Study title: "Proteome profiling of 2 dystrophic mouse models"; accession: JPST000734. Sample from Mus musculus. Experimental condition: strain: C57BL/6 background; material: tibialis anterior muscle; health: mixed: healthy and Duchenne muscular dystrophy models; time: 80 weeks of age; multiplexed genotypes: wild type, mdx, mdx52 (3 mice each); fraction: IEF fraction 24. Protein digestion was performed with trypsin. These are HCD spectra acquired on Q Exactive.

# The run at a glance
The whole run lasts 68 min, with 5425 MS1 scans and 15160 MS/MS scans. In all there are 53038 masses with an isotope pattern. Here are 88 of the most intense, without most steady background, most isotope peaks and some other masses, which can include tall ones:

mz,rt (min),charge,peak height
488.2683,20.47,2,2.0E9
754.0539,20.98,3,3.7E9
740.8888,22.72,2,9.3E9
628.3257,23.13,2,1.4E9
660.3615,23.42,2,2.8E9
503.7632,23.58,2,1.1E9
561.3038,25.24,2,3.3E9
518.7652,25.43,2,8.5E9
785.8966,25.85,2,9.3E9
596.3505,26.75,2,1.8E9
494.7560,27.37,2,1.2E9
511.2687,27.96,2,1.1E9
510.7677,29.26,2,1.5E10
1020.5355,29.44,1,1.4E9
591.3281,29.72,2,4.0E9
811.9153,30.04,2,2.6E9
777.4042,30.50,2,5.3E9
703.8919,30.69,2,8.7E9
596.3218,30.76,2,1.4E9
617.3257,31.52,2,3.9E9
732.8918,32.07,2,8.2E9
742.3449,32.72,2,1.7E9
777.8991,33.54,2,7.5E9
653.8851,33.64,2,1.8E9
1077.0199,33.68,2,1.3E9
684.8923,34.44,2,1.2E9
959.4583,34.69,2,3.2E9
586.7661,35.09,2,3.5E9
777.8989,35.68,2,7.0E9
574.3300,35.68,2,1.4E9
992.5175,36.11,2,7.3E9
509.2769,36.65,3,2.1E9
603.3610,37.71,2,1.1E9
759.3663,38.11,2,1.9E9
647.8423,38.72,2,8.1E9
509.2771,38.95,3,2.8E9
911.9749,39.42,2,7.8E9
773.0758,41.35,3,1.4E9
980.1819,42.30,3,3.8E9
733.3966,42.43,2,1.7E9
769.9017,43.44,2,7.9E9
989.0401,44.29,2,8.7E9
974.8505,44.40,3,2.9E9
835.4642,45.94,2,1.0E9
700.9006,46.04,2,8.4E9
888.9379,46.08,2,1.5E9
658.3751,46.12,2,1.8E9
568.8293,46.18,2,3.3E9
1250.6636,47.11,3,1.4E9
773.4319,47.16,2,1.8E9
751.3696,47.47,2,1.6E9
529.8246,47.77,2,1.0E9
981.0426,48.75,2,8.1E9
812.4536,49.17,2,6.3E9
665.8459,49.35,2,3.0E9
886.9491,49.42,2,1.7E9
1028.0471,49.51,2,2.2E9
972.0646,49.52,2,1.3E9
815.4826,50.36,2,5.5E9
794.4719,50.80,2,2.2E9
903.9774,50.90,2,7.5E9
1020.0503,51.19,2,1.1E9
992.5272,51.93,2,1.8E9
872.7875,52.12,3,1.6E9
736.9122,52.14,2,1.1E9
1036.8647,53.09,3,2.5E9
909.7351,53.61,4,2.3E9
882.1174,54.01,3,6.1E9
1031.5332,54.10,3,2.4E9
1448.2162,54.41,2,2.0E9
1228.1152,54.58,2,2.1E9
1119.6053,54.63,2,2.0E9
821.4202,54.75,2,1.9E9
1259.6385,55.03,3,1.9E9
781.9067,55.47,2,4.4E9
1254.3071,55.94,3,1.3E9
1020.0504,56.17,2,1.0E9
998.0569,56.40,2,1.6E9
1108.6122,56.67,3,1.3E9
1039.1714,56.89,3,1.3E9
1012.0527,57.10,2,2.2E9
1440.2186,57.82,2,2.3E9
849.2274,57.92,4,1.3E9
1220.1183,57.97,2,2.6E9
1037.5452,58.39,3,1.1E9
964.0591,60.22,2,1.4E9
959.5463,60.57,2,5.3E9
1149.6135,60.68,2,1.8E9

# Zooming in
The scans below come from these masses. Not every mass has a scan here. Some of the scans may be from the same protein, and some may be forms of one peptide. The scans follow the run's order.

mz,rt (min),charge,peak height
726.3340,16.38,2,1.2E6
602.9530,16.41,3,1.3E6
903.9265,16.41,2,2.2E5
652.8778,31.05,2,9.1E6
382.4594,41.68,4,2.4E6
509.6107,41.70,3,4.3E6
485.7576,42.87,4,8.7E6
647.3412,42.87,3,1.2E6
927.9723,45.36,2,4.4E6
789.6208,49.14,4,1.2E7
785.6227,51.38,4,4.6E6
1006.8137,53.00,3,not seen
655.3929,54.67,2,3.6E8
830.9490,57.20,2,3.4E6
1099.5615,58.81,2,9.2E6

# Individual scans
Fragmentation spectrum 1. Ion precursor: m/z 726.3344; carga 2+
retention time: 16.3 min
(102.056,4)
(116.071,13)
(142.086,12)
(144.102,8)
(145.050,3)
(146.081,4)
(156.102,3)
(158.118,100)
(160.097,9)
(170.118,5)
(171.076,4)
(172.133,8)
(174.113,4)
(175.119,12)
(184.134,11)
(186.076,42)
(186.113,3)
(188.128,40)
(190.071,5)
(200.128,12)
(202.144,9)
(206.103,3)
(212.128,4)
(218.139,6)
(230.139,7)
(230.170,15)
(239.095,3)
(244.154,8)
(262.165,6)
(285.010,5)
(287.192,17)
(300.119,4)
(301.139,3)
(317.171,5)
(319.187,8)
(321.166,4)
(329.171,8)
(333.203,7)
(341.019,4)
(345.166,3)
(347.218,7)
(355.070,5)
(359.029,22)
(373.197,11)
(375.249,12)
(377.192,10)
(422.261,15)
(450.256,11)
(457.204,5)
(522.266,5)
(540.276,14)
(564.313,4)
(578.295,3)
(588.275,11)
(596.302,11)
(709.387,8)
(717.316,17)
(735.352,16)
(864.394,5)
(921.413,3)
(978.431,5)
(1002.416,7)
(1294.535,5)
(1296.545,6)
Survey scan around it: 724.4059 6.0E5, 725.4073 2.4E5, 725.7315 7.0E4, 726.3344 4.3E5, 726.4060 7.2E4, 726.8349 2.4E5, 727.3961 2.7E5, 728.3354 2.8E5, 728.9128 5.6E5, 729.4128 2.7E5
Suggested sequence: [+229.1629]-GYP[+15.9949]GDEGGP[+15.9949]GER
Confidence in the match: leaning
Also possible: nothing close
Source protein: Collagen, type VI, alpha 3 (Col6a3, J3QQ16), if the peptide is right
Annotated peaks:
(102.056,4) <Imm-E>
(116.071,13) <?>
(142.086,12) <?>
(144.102,8) <?>
(145.050,3) <?>
(146.081,4) <?>
(156.102,3) <?>
(158.118,100) <?>
(160.097,9) <?>
(170.118,5) <?>
(171.076,4) <?>
(172.133,8) <?>
(174.113,4) <?>
(175.119,12) <y1>
(184.134,11) <?>
(186.076,42) <?>
(186.113,3) <?>
(188.128,40) <?>
(190.071,5) <?>
(200.128,12) <?>
(202.144,9) <?>
(206.103,3) <?>
(212.128,4) <?>
(218.139,6) <?>
(230.139,7) <?>
(230.170,15) <whole tag>
(239.095,3) <?>
(244.154,8) <?>
(262.165,6) <?>
(285.010,5) <?>
(287.192,17) <b1>
(300.119,4) <?>
(301.139,3) <?>
(317.171,5) <?>
(319.187,8) <?>
(321.166,4) <?>
(329.171,8) <?>
(333.203,7) <?>
(341.019,4) <?>
(345.166,3) <?>
(347.218,7) <?>
(355.070,5) <?>
(359.029,22) <?>
(373.197,11) <?>
(375.249,12) <?>
(377.192,10) <?>
(422.261,15) <a2>
(450.256,11) <b2>
(457.204,5) <y4-NH3>
(522.266,5) <?>
(540.276,14) <?>
(564.313,4) <?>
(578.295,3) <?>
(588.275,11) <y6>
(596.302,11) <?>
(709.387,8) <?>
(717.316,17) <y7>
(735.352,16) <b5>
(864.394,5) <b6>
(921.413,3) <b7>
(978.431,5) <b8>
(1002.416,7) <y10>
(1294.535,5) <?>
(1296.545,6) <?>

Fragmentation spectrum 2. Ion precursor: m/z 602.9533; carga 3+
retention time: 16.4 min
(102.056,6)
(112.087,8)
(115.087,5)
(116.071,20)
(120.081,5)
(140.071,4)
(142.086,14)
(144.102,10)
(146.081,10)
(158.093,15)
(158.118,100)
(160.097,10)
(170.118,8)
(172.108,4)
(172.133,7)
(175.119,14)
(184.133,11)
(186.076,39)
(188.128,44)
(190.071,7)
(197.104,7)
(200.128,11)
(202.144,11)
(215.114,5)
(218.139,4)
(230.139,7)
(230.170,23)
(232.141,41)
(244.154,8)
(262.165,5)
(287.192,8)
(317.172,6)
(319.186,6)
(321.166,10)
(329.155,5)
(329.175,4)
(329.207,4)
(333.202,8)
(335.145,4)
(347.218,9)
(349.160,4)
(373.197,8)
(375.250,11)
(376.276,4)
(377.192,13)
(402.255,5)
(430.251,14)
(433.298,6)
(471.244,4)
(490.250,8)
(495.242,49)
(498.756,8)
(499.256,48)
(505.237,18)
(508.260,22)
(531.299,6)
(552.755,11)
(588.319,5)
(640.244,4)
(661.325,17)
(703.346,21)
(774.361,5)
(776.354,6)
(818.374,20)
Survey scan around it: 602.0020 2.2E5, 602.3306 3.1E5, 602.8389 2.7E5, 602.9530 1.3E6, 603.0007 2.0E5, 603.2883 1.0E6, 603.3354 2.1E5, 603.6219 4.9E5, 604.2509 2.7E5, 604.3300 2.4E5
Suggested sequence: [+229.1629]-GE[+14.0157]TGDDGRDGVGSEGR
Confidence in the match: fairly confident
Also possible: nothing close
Source protein: Collagen, type VI, alpha 3 (Col6a3, J3QQ16)
Annotated peaks:
(102.056,6) <Imm-E>
(112.087,8) <Imm-R-NH3>
(115.087,5) <?>
(116.071,20) <?>
(120.081,5) <?>
(140.071,4) <?>
(142.086,14) <?>
(144.102,10) <?>
(146.081,10) <?>
(158.093,15) <y1-NH3>
(158.118,100) <?>
(160.097,10) <?>
(170.118,8) <?>
(172.108,4) <?>
(172.133,7) <?>
(175.119,14) <y1>
(184.133,11) <?>
(186.076,39) <?>
(188.128,44) <?>
(190.071,7) <?>
(197.104,7) <?>
(200.128,11) <?>
(202.144,11) <?>
(215.114,5) <y2-NH3>
(218.139,4) <?>
(230.139,7) <?>
(230.170,23) <whole tag>
(232.141,41) <y2>
(244.154,8) <?>
(262.165,5) <?>
(287.192,8) <b1>
(317.172,6) <?>
(319.186,6) <?>
(321.166,10) <?>
(329.155,5) <int DGR>
(329.175,4) <?>
(329.207,4) <?>
(333.202,8) <?>
(335.145,4) <?>
(347.218,9) <?>
(349.160,4) <?>
(373.197,8) <?>
(375.250,11) <?>
(376.276,4) <?>
(377.192,13) <?>
(402.255,5) <a2>
(430.251,14) <b2>
(433.298,6) <?>
(471.244,4) <?>
(490.250,8) <?>
(495.242,49) <y10++>
(498.756,8) <?>
(499.256,48) <?>
(505.237,18) <y5>
(508.260,22) <?>
(531.299,6) <b3>
(552.755,11) <y11++>
(588.319,5) <b4>
(640.244,4) <?>
(661.325,17) <y7>
(703.346,21) <b5>
(774.361,5) <?>
(776.354,6) <y8>
(818.374,20) <b6>

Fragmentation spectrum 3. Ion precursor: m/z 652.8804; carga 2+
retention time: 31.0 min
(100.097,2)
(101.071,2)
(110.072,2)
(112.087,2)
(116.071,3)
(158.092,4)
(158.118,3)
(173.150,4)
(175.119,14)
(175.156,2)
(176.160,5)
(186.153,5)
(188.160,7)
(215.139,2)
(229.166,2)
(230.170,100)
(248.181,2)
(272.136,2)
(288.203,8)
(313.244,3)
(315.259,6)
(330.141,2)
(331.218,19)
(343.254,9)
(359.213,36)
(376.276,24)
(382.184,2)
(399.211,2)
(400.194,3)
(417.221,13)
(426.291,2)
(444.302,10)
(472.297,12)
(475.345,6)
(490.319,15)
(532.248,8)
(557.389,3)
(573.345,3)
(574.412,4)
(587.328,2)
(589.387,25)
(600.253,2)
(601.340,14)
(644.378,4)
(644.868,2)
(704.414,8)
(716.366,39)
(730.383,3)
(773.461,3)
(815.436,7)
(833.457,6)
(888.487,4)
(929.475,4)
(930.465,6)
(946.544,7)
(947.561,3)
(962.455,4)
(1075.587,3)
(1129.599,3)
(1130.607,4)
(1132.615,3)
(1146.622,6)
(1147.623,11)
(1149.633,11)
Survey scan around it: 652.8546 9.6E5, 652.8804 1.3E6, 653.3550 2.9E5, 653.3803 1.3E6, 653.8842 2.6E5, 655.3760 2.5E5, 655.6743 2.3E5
Suggested sequence: [+229.1629]-ELEDVNK[+229.1629]
Confidence in the match: confident
Also possible: nothing close
Source protein: 3',5'-cyclic-AMP phosphodiesterase 4D (Pde4d, Q01063)
Annotated peaks:
(100.097,2) <?>
(101.071,2) <?>
(110.072,2) <?>
(112.087,2) <?>
(116.071,3) <?>
(158.092,4) <?>
(158.118,3) <?>
(173.150,4) <?>
(175.119,14) <?>
(175.156,2) <?>
(176.160,5) <?>
(186.153,5) <?>
(188.160,7) <?>
(215.139,2) <?>
(229.166,2) <?>
(230.170,100) <whole tag>
(248.181,2) <?>
(272.136,2) <?>
(288.203,8) <?>
(313.244,3) <?>
(315.259,6) <?>
(330.141,2) <?>
(331.218,19) <a1>
(343.254,9) <?>
(359.213,36) <b1>
(376.276,24) <y1>
(382.184,2) <?>
(399.211,2) <?>
(400.194,3) <?>
(417.221,13) <?>
(426.291,2) <?>
(444.302,10) <a2>
(472.297,12) <b2>
(475.345,6) <?>
(490.319,15) <y2>
(532.248,8) <?>
(557.389,3) <?>
(573.345,3) <a3>
(574.412,4) <?>
(587.328,2) <?>
(589.387,25) <y3>
(600.253,2) <?>
(601.340,14) <b3>
(644.378,4) <?>
(644.868,2) <?>
(704.414,8) <y4>
(716.366,39) <b4>
(730.383,3) <?>
(773.461,3) <?>
(815.436,7) <b5>
(833.457,6) <y5>
(888.487,4) <?>
(929.475,4) <b6>
(930.465,6) <?>
(946.544,7) <y6>
(947.561,3) <?>
(962.455,4) <?>
(1075.587,3) <?>
(1129.599,3) <?>
(1130.607,4) <?>
(1132.615,3) <?>
(1146.622,6) <?>
(1147.623,11) <?>
(1149.633,11) <?>

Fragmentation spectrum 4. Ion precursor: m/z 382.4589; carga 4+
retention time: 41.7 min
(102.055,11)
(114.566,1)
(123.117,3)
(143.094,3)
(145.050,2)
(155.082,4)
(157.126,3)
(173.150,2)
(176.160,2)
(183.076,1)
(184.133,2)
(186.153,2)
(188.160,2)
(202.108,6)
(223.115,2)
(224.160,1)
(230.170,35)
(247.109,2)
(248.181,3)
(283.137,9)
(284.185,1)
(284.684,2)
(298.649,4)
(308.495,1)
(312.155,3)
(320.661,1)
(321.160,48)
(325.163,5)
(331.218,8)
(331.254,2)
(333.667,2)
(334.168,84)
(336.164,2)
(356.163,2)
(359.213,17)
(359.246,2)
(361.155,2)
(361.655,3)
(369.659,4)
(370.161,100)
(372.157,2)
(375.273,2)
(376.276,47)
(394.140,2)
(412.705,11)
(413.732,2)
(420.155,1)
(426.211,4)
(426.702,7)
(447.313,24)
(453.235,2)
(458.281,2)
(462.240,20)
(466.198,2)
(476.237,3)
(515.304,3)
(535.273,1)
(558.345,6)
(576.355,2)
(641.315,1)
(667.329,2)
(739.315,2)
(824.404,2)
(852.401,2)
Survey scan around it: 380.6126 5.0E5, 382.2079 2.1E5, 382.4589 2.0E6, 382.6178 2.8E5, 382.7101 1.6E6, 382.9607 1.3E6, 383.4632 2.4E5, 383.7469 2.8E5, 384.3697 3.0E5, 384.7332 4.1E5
Suggested sequence: [+229.1629]-EVGADLVEAK[+229.1629] + a calcium ion in place of two protons (+37.947 Da) (site open)
Confidence in the match: fairly confident
Also possible: nothing close
Source protein: AMP deaminase 1 (Ampd1, Q3V1D3)
Annotated peaks:
(102.055,11) <Imm-E>
(114.566,1) <?>
(123.117,3) <?>
(143.094,3) <?>
(145.050,2) <?>
(155.082,4) <?>
(157.126,3) <?>
(173.150,2) <?>
(176.160,2) <?>
(183.076,1) <?>
(184.133,2) <?>
(186.153,2) <?>
(188.160,2) <?>
(202.108,6) <?>
(223.115,2) <?>
(224.160,1) <y2++>
(230.170,35) <whole tag>
(247.109,2) <?>
(248.181,3) <?>
(283.137,9) <?>
(284.185,1) <?>
(284.684,2) <?>
(298.649,4) <?>
(308.495,1) <?>
(312.155,3) <?>
(320.661,1) <?>
(321.160,48) <?>
(325.163,5) <?>
(331.218,8) <a1>
(331.254,2) <?>
(333.667,2) <?>
(334.168,84) <?>
(336.164,2) <?>
(356.163,2) <?>
(359.213,17) <b1>
(359.246,2) <y1-NH3>
(361.155,2) <?>
(361.655,3) <?>
(369.659,4) <?>
(370.161,100) <?>
(372.157,2) <?>
(375.273,2) <?>
(376.276,47) <y1>
(394.140,2) <?>
(412.705,11) <?>
(413.732,2) <?>
(420.155,1) <?>
(426.211,4) <?>
(426.702,7) <?>
(447.313,24) <y2>
(453.235,2) <?>
(458.281,2) <b2>
(462.240,20) <y6-H2O++>
(466.198,2) <?>
(476.237,3) <?>
(515.304,3) <b3>
(535.273,1) <y8++>
(558.345,6) <y3-H2O>
(576.355,2) <y3>
(641.315,1) <?>
(667.329,2) <?>
(739.315,2) <b5>
(824.404,2) <a6>
(852.401,2) <b6>

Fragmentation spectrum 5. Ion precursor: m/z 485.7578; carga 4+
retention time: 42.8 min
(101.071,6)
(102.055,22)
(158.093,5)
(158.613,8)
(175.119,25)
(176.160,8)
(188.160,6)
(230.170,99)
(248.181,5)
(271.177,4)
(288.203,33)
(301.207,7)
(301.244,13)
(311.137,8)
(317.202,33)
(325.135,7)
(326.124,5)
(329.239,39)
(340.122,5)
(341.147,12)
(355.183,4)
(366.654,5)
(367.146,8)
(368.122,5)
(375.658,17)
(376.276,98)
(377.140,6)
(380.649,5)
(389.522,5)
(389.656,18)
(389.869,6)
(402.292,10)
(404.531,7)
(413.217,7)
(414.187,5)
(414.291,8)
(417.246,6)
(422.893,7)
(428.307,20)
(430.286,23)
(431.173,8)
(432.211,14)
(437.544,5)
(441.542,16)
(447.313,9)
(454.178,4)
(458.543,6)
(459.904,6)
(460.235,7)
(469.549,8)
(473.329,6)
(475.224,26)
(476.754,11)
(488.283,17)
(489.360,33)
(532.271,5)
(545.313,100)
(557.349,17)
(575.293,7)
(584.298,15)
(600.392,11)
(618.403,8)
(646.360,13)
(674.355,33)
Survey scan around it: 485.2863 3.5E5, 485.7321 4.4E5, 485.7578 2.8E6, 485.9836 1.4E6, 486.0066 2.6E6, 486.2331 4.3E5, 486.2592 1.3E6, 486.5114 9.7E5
Suggested sequence: [+229.1629]-SLDEVSQPAQELK[+229.1629] plus a calcium ion in place of two protons (+37.947 Da), site not determined
Confidence in the match: fairly confident
Also possible: nothing close
Source protein: Collagen, type VI, alpha 3 (Col6a3, J3QQ16)
Annotated peaks:
(101.071,6) <Imm-Q>
(102.055,22) <Imm-E>
(158.093,5) <?>
(158.613,8) <?>
(175.119,25) <?>
(176.160,8) <?>
(188.160,6) <?>
(230.170,99) <whole tag>
(248.181,5) <?>
(271.177,4) <?>
(288.203,33) <?>
(301.207,7) <?>
(301.244,13) <?>
(311.137,8) <?>
(317.202,33) <b1>
(325.135,7) <?>
(326.124,5) <?>
(329.239,39) <?>
(340.122,5) <?>
(341.147,12) <?>
(355.183,4) <?>
(366.654,5) <?>
(367.146,8) <?>
(368.122,5) <?>
(375.658,17) <?>
(376.276,98) <y1>
(377.140,6) <?>
(380.649,5) <?>
(389.522,5) <?>
(389.656,18) <?>
(389.869,6) <?>
(402.292,10) <a2>
(404.531,7) <?>
(413.217,7) <?>
(414.187,5) <?>
(414.291,8) <?>
(417.246,6) <?>
(422.893,7) <?>
(428.307,20) <?>
(430.286,23) <b2>
(431.173,8) <?>
(432.211,14) <?>
(437.544,5) <?>
(441.542,16) <?>
(447.313,9) <?>
(454.178,4) <?>
(458.543,6) <?>
(459.904,6) <?>
(460.235,7) <?>
(469.549,8) <?>
(473.329,6) <?>
(475.224,26) <?>
(476.754,11) <y6++>
(488.283,17) <?>
(489.360,33) <y2>
(532.271,5) <y7-NH3++>
(545.313,100) <b3>
(557.349,17) <?>
(575.293,7) <y8-H2O++>
(584.298,15) <y8++>
(600.392,11) <?>
(618.403,8) <?>
(646.360,13) <a4>
(674.355,33) <b4>

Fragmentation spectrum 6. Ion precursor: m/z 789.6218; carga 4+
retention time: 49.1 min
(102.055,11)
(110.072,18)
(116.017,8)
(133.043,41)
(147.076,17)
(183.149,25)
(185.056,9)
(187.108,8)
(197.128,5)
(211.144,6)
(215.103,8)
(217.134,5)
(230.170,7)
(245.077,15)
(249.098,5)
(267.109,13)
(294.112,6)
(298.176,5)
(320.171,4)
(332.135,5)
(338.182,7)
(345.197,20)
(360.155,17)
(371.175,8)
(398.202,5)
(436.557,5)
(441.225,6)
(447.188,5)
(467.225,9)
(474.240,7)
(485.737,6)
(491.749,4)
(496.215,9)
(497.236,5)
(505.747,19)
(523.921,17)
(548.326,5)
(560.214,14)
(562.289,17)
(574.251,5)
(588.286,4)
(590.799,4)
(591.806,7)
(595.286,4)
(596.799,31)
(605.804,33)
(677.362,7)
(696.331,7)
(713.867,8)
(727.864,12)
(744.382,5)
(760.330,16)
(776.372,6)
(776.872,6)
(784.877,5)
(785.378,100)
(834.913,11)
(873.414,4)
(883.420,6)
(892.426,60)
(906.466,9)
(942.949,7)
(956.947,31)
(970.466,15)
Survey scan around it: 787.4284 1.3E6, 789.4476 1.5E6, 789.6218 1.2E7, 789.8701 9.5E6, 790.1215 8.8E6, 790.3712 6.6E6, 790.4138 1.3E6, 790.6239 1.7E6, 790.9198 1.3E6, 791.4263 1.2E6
Suggested sequence: [+229.1629]-DEGGRHEISPFDVDEIC[+57.0215]PISLHEM[+15.9949]Q
Confidence in the match: confident
Also possible: nothing close
Source protein: AMP deaminase 1 (Ampd1, Q3V1D3)
Annotated peaks:
(102.055,11) <Imm-E>
(110.072,18) <Imm-H>
(116.017,8) <?>
(133.043,41) <Imm-C(cam)>
(147.076,17) <y1>
(183.149,25) <int PI-CO>
(185.056,9) <?>
(187.108,8) <int DV-CO>
(197.128,5) <?>
(211.144,6) <int PI>
(215.103,8) <int DV>
(217.134,5) <?>
(230.170,7) <whole tag>
(245.077,15) <int DE>
(249.098,5) <int HE-H2O>
(267.109,13) <int HE>
(294.112,6) <y2>
(298.176,5) <int ISP>
(320.171,4) <int SLH-H2O>
(332.135,5) <?>
(338.182,7) <int SLH>
(345.197,20) <b1>
(360.155,17) <int PFD>
(371.175,8) <int IC[+57.0215]P>
(398.202,5) <?>
(436.557,5) <b10+++>
(441.225,6) <b6++>
(447.188,5) <int SPFD>
(467.225,9) <int HEIS>
(474.240,7) <b2>
(485.737,6) <y8++>
(491.749,4) <?>
(496.215,9) <y4-CH4SO>
(497.236,5) <b7-NH3++>
(505.747,19) <b7++>
(523.921,17) <b12+++>
(548.326,5) <?>
(560.214,14) <y4>
(562.289,17) <b8++>
(574.251,5) <int PFDVD>
(588.286,4) <b4>
(590.799,4) <?>
(591.806,7) <?>
(595.286,4) <b14+++>
(596.799,31) <b9-H2O++>
(605.804,33) <b9++>
(677.362,7) <int PISLHE>
(696.331,7) <y6-CH4SO>
(713.867,8) <?>
(727.864,12) <b11++>
(744.382,5) <b5>
(760.330,16) <y6>
(776.372,6) <b12-H2O++>
(776.872,6) <b12-NH3++>
(784.877,5) <?>
(785.378,100) <b12++>
(834.913,11) <b13++>
(873.414,4) <y7>
(883.420,6) <b14-H2O++>
(892.426,60) <b14++>
(906.466,9) <y8-CH4SO>
(942.949,7) <?>
(956.947,31) <b15++>
(970.466,15) <y8>

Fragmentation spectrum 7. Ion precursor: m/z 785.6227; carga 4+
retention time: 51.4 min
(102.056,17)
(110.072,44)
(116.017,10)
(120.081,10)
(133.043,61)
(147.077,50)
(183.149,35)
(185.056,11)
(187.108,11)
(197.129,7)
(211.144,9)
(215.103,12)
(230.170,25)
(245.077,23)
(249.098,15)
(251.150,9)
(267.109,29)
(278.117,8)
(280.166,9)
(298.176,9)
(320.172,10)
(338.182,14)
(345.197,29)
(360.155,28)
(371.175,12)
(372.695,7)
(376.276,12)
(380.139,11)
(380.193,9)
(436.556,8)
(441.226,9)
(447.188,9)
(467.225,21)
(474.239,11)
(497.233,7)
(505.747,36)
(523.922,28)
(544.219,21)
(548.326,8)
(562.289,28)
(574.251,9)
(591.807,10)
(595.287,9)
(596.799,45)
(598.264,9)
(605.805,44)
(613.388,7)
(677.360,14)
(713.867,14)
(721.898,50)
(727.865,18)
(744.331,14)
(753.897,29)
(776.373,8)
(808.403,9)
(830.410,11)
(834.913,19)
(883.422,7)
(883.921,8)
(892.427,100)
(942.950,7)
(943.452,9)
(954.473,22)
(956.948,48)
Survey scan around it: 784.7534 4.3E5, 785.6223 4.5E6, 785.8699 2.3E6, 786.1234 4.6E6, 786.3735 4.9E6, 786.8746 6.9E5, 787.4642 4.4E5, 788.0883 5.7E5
Compared with scan 6, this peptide measures about 16.00 Da lighter. Shared peaks include that scan's b10+++, b11++, b12+++, b13++, b14++, b14+++, b15++ and y1. Moved by the same mass: scan 6's y2 to 278.117, y4 to 544.219, y6 to 744.331, y8 to 954.473.
Suggested sequence: [+229.1629]-DEGGRHEISPFDVDEIC[+57.0215]PISLHEMQ
Confidence in the match: confident
Also possible: nothing close
Source protein: AMP deaminase 1 (Ampd1, Q3V1D3)
Annotated peaks:
(102.056,17) <Imm-E>
(110.072,44) <Imm-H>
(116.017,10) <?>
(120.081,10) <Imm-F>
(133.043,61) <Imm-C(cam)>
(147.077,50) <y1>
(183.149,35) <int PI-CO>
(185.056,11) <?>
(187.108,11) <int DV-CO>
(197.129,7) <?>
(211.144,9) <int PI>
(215.103,12) <int DV>
(230.170,25) <whole tag>
(245.077,23) <int DE>
(249.098,15) <int HE-H2O>
(251.150,9) <int LH>
(267.109,29) <int HE>
(278.117,8) <y2>
(280.166,9) <int ISP-H2O>
(298.176,9) <int ISP>
(320.172,10) <int SLH-H2O>
(338.182,14) <int SLH>
(345.197,29) <b1>
(360.155,28) <int PFD>
(371.175,12) <int IC[+57.0215]P>
(372.695,7) <b5++>
(376.276,12) <?>
(380.139,11) <?>
(380.193,9) <int HEI>
(436.556,8) <b10+++>
(441.226,9) <b6++>
(447.188,9) <int SPFD>
(467.225,21) <int HEIS>
(474.239,11) <b2>
(497.233,7) <b7-NH3++>
(505.747,36) <b7++>
(523.922,28) <b12+++>
(544.219,21) <y4>
(548.326,8) <?>
(562.289,28) <b8++>
(574.251,9) <int PFDVD>
(591.807,10) <?>
(595.287,9) <b14+++>
(596.799,45) <b9-H2O++>
(598.264,9) <?>
(605.805,44) <b9++>
(613.388,7) <?>
(677.360,14) <int PISLHE>
(713.867,14) <?>
(721.898,50) <?>
(727.865,18) <b11++>
(744.331,14) <y6>
(753.897,29) <?>
(776.373,8) <b12-H2O++>
(808.403,9) <?>
(830.410,11) <?>
(834.913,19) <b13++>
(883.422,7) <b14-H2O++>
(883.921,8) <b14-NH3++>
(892.427,100) <b14++>
(942.950,7) <?>
(943.452,9) <?>
(954.473,22) <y8>
(956.948,48) <b15++>

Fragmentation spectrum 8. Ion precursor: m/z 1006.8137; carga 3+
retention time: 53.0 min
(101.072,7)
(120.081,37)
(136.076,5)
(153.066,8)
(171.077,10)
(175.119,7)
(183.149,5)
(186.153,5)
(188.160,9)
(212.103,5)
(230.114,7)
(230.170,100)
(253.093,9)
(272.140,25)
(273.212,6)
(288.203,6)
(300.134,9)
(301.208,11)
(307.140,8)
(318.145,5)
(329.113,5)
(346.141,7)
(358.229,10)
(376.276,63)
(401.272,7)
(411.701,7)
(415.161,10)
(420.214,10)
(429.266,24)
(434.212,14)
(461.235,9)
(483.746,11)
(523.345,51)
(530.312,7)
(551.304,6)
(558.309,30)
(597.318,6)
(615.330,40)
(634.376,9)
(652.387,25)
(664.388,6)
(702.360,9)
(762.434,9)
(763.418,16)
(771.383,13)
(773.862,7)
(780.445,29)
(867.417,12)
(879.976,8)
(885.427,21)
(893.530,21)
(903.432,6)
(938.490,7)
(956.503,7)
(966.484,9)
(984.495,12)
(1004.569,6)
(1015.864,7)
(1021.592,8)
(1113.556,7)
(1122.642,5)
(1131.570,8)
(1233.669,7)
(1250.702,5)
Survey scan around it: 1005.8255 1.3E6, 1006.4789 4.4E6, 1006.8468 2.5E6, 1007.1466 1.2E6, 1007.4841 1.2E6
Suggested sequence: unknown

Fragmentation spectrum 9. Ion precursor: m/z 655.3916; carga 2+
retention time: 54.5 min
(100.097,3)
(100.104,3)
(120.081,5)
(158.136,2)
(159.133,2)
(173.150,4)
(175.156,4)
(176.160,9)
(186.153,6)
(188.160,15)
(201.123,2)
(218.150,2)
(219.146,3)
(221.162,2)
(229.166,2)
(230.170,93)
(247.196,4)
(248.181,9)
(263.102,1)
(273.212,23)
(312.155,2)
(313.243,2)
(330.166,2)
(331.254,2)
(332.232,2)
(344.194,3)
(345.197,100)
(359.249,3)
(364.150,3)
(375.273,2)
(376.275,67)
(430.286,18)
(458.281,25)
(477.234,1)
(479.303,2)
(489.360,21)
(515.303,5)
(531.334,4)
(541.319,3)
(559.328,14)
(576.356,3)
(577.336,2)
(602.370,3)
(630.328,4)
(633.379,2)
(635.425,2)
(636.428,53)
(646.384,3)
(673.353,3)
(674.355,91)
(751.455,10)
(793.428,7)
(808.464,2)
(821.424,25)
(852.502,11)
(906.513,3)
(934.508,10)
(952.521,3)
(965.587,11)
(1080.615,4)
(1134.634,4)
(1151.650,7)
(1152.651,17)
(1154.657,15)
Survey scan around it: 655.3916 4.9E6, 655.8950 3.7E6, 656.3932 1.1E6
Suggested sequence: [+229.1629]-DLTDFLK[+229.1629]
Confidence in the match: confident
Also possible: nothing close
Source protein: Collagen, type VI, alpha 3 (Col6a3, J3QQ16)
Annotated peaks:
(100.097,3) <?>
(100.104,3) <?>
(120.081,5) <Imm-F>
(158.136,2) <?>
(159.133,2) <?>
(173.150,4) <?>
(175.156,4) <?>
(176.160,9) <?>
(186.153,6) <?>
(188.160,15) <?>
(201.123,2) <?>
(218.150,2) <?>
(219.146,3) <?>
(221.162,2) <?>
(229.166,2) <?>
(230.170,93) <whole tag>
(247.196,4) <?>
(248.181,9) <?>
(263.102,1) <int DF>
(273.212,23) <?>
(312.155,2) <int LTD-H2O>
(313.243,2) <?>
(330.166,2) <int LTD>
(331.254,2) <?>
(332.232,2) <?>
(344.194,3) <?>
(345.197,100) <b1>
(359.249,3) <y1-NH3>
(364.150,3) <int TDF>
(375.273,2) <?>
(376.275,67) <y1>
(430.286,18) <a2>
(458.281,25) <b2>
(477.234,1) <int LTDF>
(479.303,2) <?>
(489.360,21) <y2>
(515.303,5) <?>
(531.334,4) <a3>
(541.319,3) <b3-H2O>
(559.328,14) <b3>
(576.356,3) <?>
(577.336,2) <?>
(602.370,3) <?>
(630.328,4) <?>
(633.379,2) <?>
(635.425,2) <?>
(636.428,53) <y3>
(646.384,3) <parent-H2O++>
(673.353,3) <?>
(674.355,91) <b4>
(751.455,10) <y4>
(793.428,7) <a5>
(808.464,2) <?>
(821.424,25) <b5>
(852.502,11) <y5>
(906.513,3) <a6>
(934.508,10) <b6>
(952.521,3) <?>
(965.587,11) <y6>
(1080.615,4) <?>
(1134.634,4) <?>
(1151.650,7) <?>
(1152.651,17) <?>
(1154.657,15) <?>

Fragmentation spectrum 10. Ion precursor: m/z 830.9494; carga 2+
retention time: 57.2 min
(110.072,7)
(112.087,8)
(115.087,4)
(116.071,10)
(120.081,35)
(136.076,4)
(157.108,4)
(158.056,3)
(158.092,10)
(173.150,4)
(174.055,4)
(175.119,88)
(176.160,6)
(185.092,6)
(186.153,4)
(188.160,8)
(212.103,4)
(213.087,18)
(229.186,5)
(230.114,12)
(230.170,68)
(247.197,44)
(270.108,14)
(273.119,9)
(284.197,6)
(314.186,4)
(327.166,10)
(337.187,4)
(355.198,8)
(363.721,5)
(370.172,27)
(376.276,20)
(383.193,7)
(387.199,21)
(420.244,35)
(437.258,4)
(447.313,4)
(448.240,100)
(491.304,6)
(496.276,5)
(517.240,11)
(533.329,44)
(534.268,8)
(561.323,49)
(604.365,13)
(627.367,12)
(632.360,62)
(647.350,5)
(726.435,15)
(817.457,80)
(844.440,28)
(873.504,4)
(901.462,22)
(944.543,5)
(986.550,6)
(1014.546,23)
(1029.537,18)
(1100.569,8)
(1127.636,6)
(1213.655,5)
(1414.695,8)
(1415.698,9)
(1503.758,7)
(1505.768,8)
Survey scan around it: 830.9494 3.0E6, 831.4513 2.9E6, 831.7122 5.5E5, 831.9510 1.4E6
Suggested sequence: [+229.1629]-W[+31.9898]LAPDGLIFPDR
Confidence in the match: fairly confident
Also possible: nothing close
Source protein: Protein arginine N-methyltransferase 1 (Prmt1, Q9JIF0)
Annotated peaks:
(110.072,7) <?>
(112.087,8) <Imm-R-NH3>
(115.087,4) <?>
(116.071,10) <?>
(120.081,35) <Imm-F>
(136.076,4) <?>
(157.108,4) <y1-H2O>
(158.056,3) <?>
(158.092,10) <y1-NH3>
(173.150,4) <?>
(174.055,4) <?>
(175.119,88) <y1>
(176.160,6) <?>
(185.092,6) <int PD-CO>
(186.153,4) <?>
(188.160,8) <?>
(212.103,4) <?>
(213.087,18) <int PD>
(229.186,5) <?>
(230.114,12) <?>
(230.170,68) <whole tag>
(247.197,44) <?>
(270.108,14) <int PDG>
(273.119,9) <y2-NH3>
(284.197,6) <int GLI>
(314.186,4) <?>
(327.166,10) <?>
(337.187,4) <?>
(355.198,8) <?>
(363.721,5) <?>
(370.172,27) <y3-NH3>
(376.276,20) <?>
(383.193,7) <int PDGL>
(387.199,21) <y3>
(420.244,35) <a1>
(437.258,4) <?>
(447.313,4) <?>
(448.240,100) <b1>
(491.304,6) <?>
(496.276,5) <int PDGLI>
(517.240,11) <y4-NH3>
(533.329,44) <a2>
(534.268,8) <y4>
(561.323,49) <b2>
(604.365,13) <a3>
(627.367,12) <?>
(632.360,62) <b3>
(647.350,5) <y5>
(726.435,15) <?>
(817.457,80) <y7>
(844.440,28) <b5>
(873.504,4) <?>
(901.462,22) <b6>
(944.543,5) <?>
(986.550,6) <a7>
(1014.546,23) <b7>
(1029.537,18) <y9>
(1100.569,8) <y10>
(1127.636,6) <b8>
(1213.655,5) <y11>
(1414.695,8) <?>
(1415.698,9) <?>
(1503.758,7) <?>
(1505.768,8) <?>

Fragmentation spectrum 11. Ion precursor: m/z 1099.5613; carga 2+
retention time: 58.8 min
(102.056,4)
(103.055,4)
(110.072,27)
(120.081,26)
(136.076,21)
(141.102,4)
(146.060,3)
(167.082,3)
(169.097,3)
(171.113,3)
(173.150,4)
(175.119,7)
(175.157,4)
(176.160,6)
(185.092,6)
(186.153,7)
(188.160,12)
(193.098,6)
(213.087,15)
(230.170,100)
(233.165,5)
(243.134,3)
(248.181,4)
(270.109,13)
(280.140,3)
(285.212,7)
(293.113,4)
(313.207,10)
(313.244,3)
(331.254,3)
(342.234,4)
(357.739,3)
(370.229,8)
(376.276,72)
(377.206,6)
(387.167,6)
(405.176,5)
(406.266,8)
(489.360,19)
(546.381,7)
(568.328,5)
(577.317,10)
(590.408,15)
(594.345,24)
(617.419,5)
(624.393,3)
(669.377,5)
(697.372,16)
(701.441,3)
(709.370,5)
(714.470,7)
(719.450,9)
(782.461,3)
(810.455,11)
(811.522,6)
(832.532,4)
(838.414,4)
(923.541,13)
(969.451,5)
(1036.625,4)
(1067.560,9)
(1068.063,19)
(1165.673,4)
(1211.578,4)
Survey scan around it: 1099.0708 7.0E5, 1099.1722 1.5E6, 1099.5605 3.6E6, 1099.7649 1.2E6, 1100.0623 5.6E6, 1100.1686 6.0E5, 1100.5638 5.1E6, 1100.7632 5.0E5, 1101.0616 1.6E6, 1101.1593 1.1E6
Suggested sequence: [+229.1629]-M[+15.9949]GPTELLIEMEDW[+31.9898]K[+229.1629]
Confidence in the match: fairly confident
Also possible: nothing close
Source protein: Fibrinogen beta chain (Fgb, Q8K0E8)
Annotated peaks:
(102.056,4) <Imm-E>
(103.055,4) <?>
(110.072,27) <?>
(120.081,26) <?>
(136.076,21) <?>
(141.102,4) <?>
(146.060,3) <?>
(167.082,3) <?>
(169.097,3) <?>
(171.113,3) <?>
(173.150,4) <?>
(175.119,7) <?>
(175.157,4) <?>
(176.160,6) <?>
(185.092,6) <?>
(186.153,7) <?>
(188.160,12) <?>
(193.098,6) <?>
(213.087,15) <?>
(230.170,100) <whole tag>
(233.165,5) <?>
(243.134,3) <?>
(248.181,4) <?>
(270.109,13) <?>
(280.140,3) <?>
(285.212,7) <?>
(293.113,4) <?>
(313.207,10) <?>
(313.244,3) <?>
(331.254,3) <?>
(342.234,4) <?>
(357.739,3) <?>
(370.229,8) <b2-CH4SO>
(376.276,72) <y1>
(377.206,6) <b1>
(387.167,6) <?>
(405.176,5) <?>
(406.266,8) <?>
(489.360,19) <?>
(546.381,7) <?>
(568.328,5) <b4-CH4SO>
(577.317,10) <y2-NH3>
(590.408,15) <?>
(594.345,24) <y2>
(617.419,5) <?>
(624.393,3) <?>
(669.377,5) <?>
(697.372,16) <b5-CH4SO>
(701.441,3) <?>
(709.370,5) <y3>
(714.470,7) <?>
(719.450,9) <?>
(782.461,3) <?>
(810.455,11) <b6-CH4SO>
(811.522,6) <?>
(832.532,4) <?>
(838.414,4) <y4>
(923.541,13) <b7-CH4SO>
(969.451,5) <y5>
(1036.625,4) <b8-CH4SO>
(1067.560,9) <parent-CH4SO++>
(1068.063,19) <parent-CH4SO++ isotope>
(1165.673,4) <b9-CH4SO>
(1211.578,4) <y7>

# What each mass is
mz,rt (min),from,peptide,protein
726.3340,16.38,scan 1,[+229.1629]-GYP[+15.9949]GDEGGP[+15.9949]GER (uncertain),"Col6a3, if the peptide is right"
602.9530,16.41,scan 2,[+229.1629]-GE[+14.0157]TGDDGRDGVGSEGR,Col6a3
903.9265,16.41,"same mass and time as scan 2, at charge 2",[+229.1629]-GE[+14.0157]TGDDGRDGVGSEGR,Col6a3
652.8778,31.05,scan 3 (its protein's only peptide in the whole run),[+229.1629]-ELEDVNK[+229.1629],Pde4d (rests on one peptide)
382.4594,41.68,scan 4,[+229.1629]-EVGADLVEAK[+229.1629] with a calcium ion in place of two protons (+37.947 Da); the site is not settled,Ampd1
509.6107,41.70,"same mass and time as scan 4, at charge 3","[+229.1629]-EVGADLVEAK[+229.1629], carrying a calcium ion in place of two protons (+37.947 Da) at an undetermined site",Ampd1
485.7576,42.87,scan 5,"[+229.1629]-SLDEVSQPAQELK[+229.1629] and a calcium ion in place of two protons (+37.947 Da), position not fixed by the fragments",Col6a3
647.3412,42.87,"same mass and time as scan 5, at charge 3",[+229.1629]-SLDEVSQPAQELK[+229.1629] with a calcium ion in place of two protons (+37.947 Da); the site is not settled,Col6a3
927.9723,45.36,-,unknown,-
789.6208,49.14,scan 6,[+229.1629]-DEGGRHEISPFDVDEIC[+57.0215]PISLHEM[+15.9949]Q,Ampd1
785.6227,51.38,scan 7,[+229.1629]-DEGGRHEISPFDVDEIC[+57.0215]PISLHEMQ,Ampd1
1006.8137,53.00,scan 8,unknown,-
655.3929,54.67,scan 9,[+229.1629]-DLTDFLK[+229.1629],Col6a3
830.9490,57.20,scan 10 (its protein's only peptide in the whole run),[+229.1629]-W[+31.9898]LAPDGLIFPDR,Prmt1 (rests on one peptide)
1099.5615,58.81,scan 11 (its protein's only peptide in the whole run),[+229.1629]-M[+15.9949]GPTELLIEMEDW[+31.9898]K[+229.1629],Fgb (rests on one peptide)

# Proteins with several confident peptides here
- Scans 2, 5 and 9: 3 peptides of Collagen, type VI, alpha 3 (Col6a3, J3QQ16). These scans cover residues 153-165, 1681-1696 and 1963-1969 of its 2677 residues. Scan 1 may belong here too.
- Scans 4, 6 and 7: 2 peptides of AMP deaminase 1 (Ampd1, Q3V1D3). These scans cover residues 31-55 and 407-416 of its 745 residues.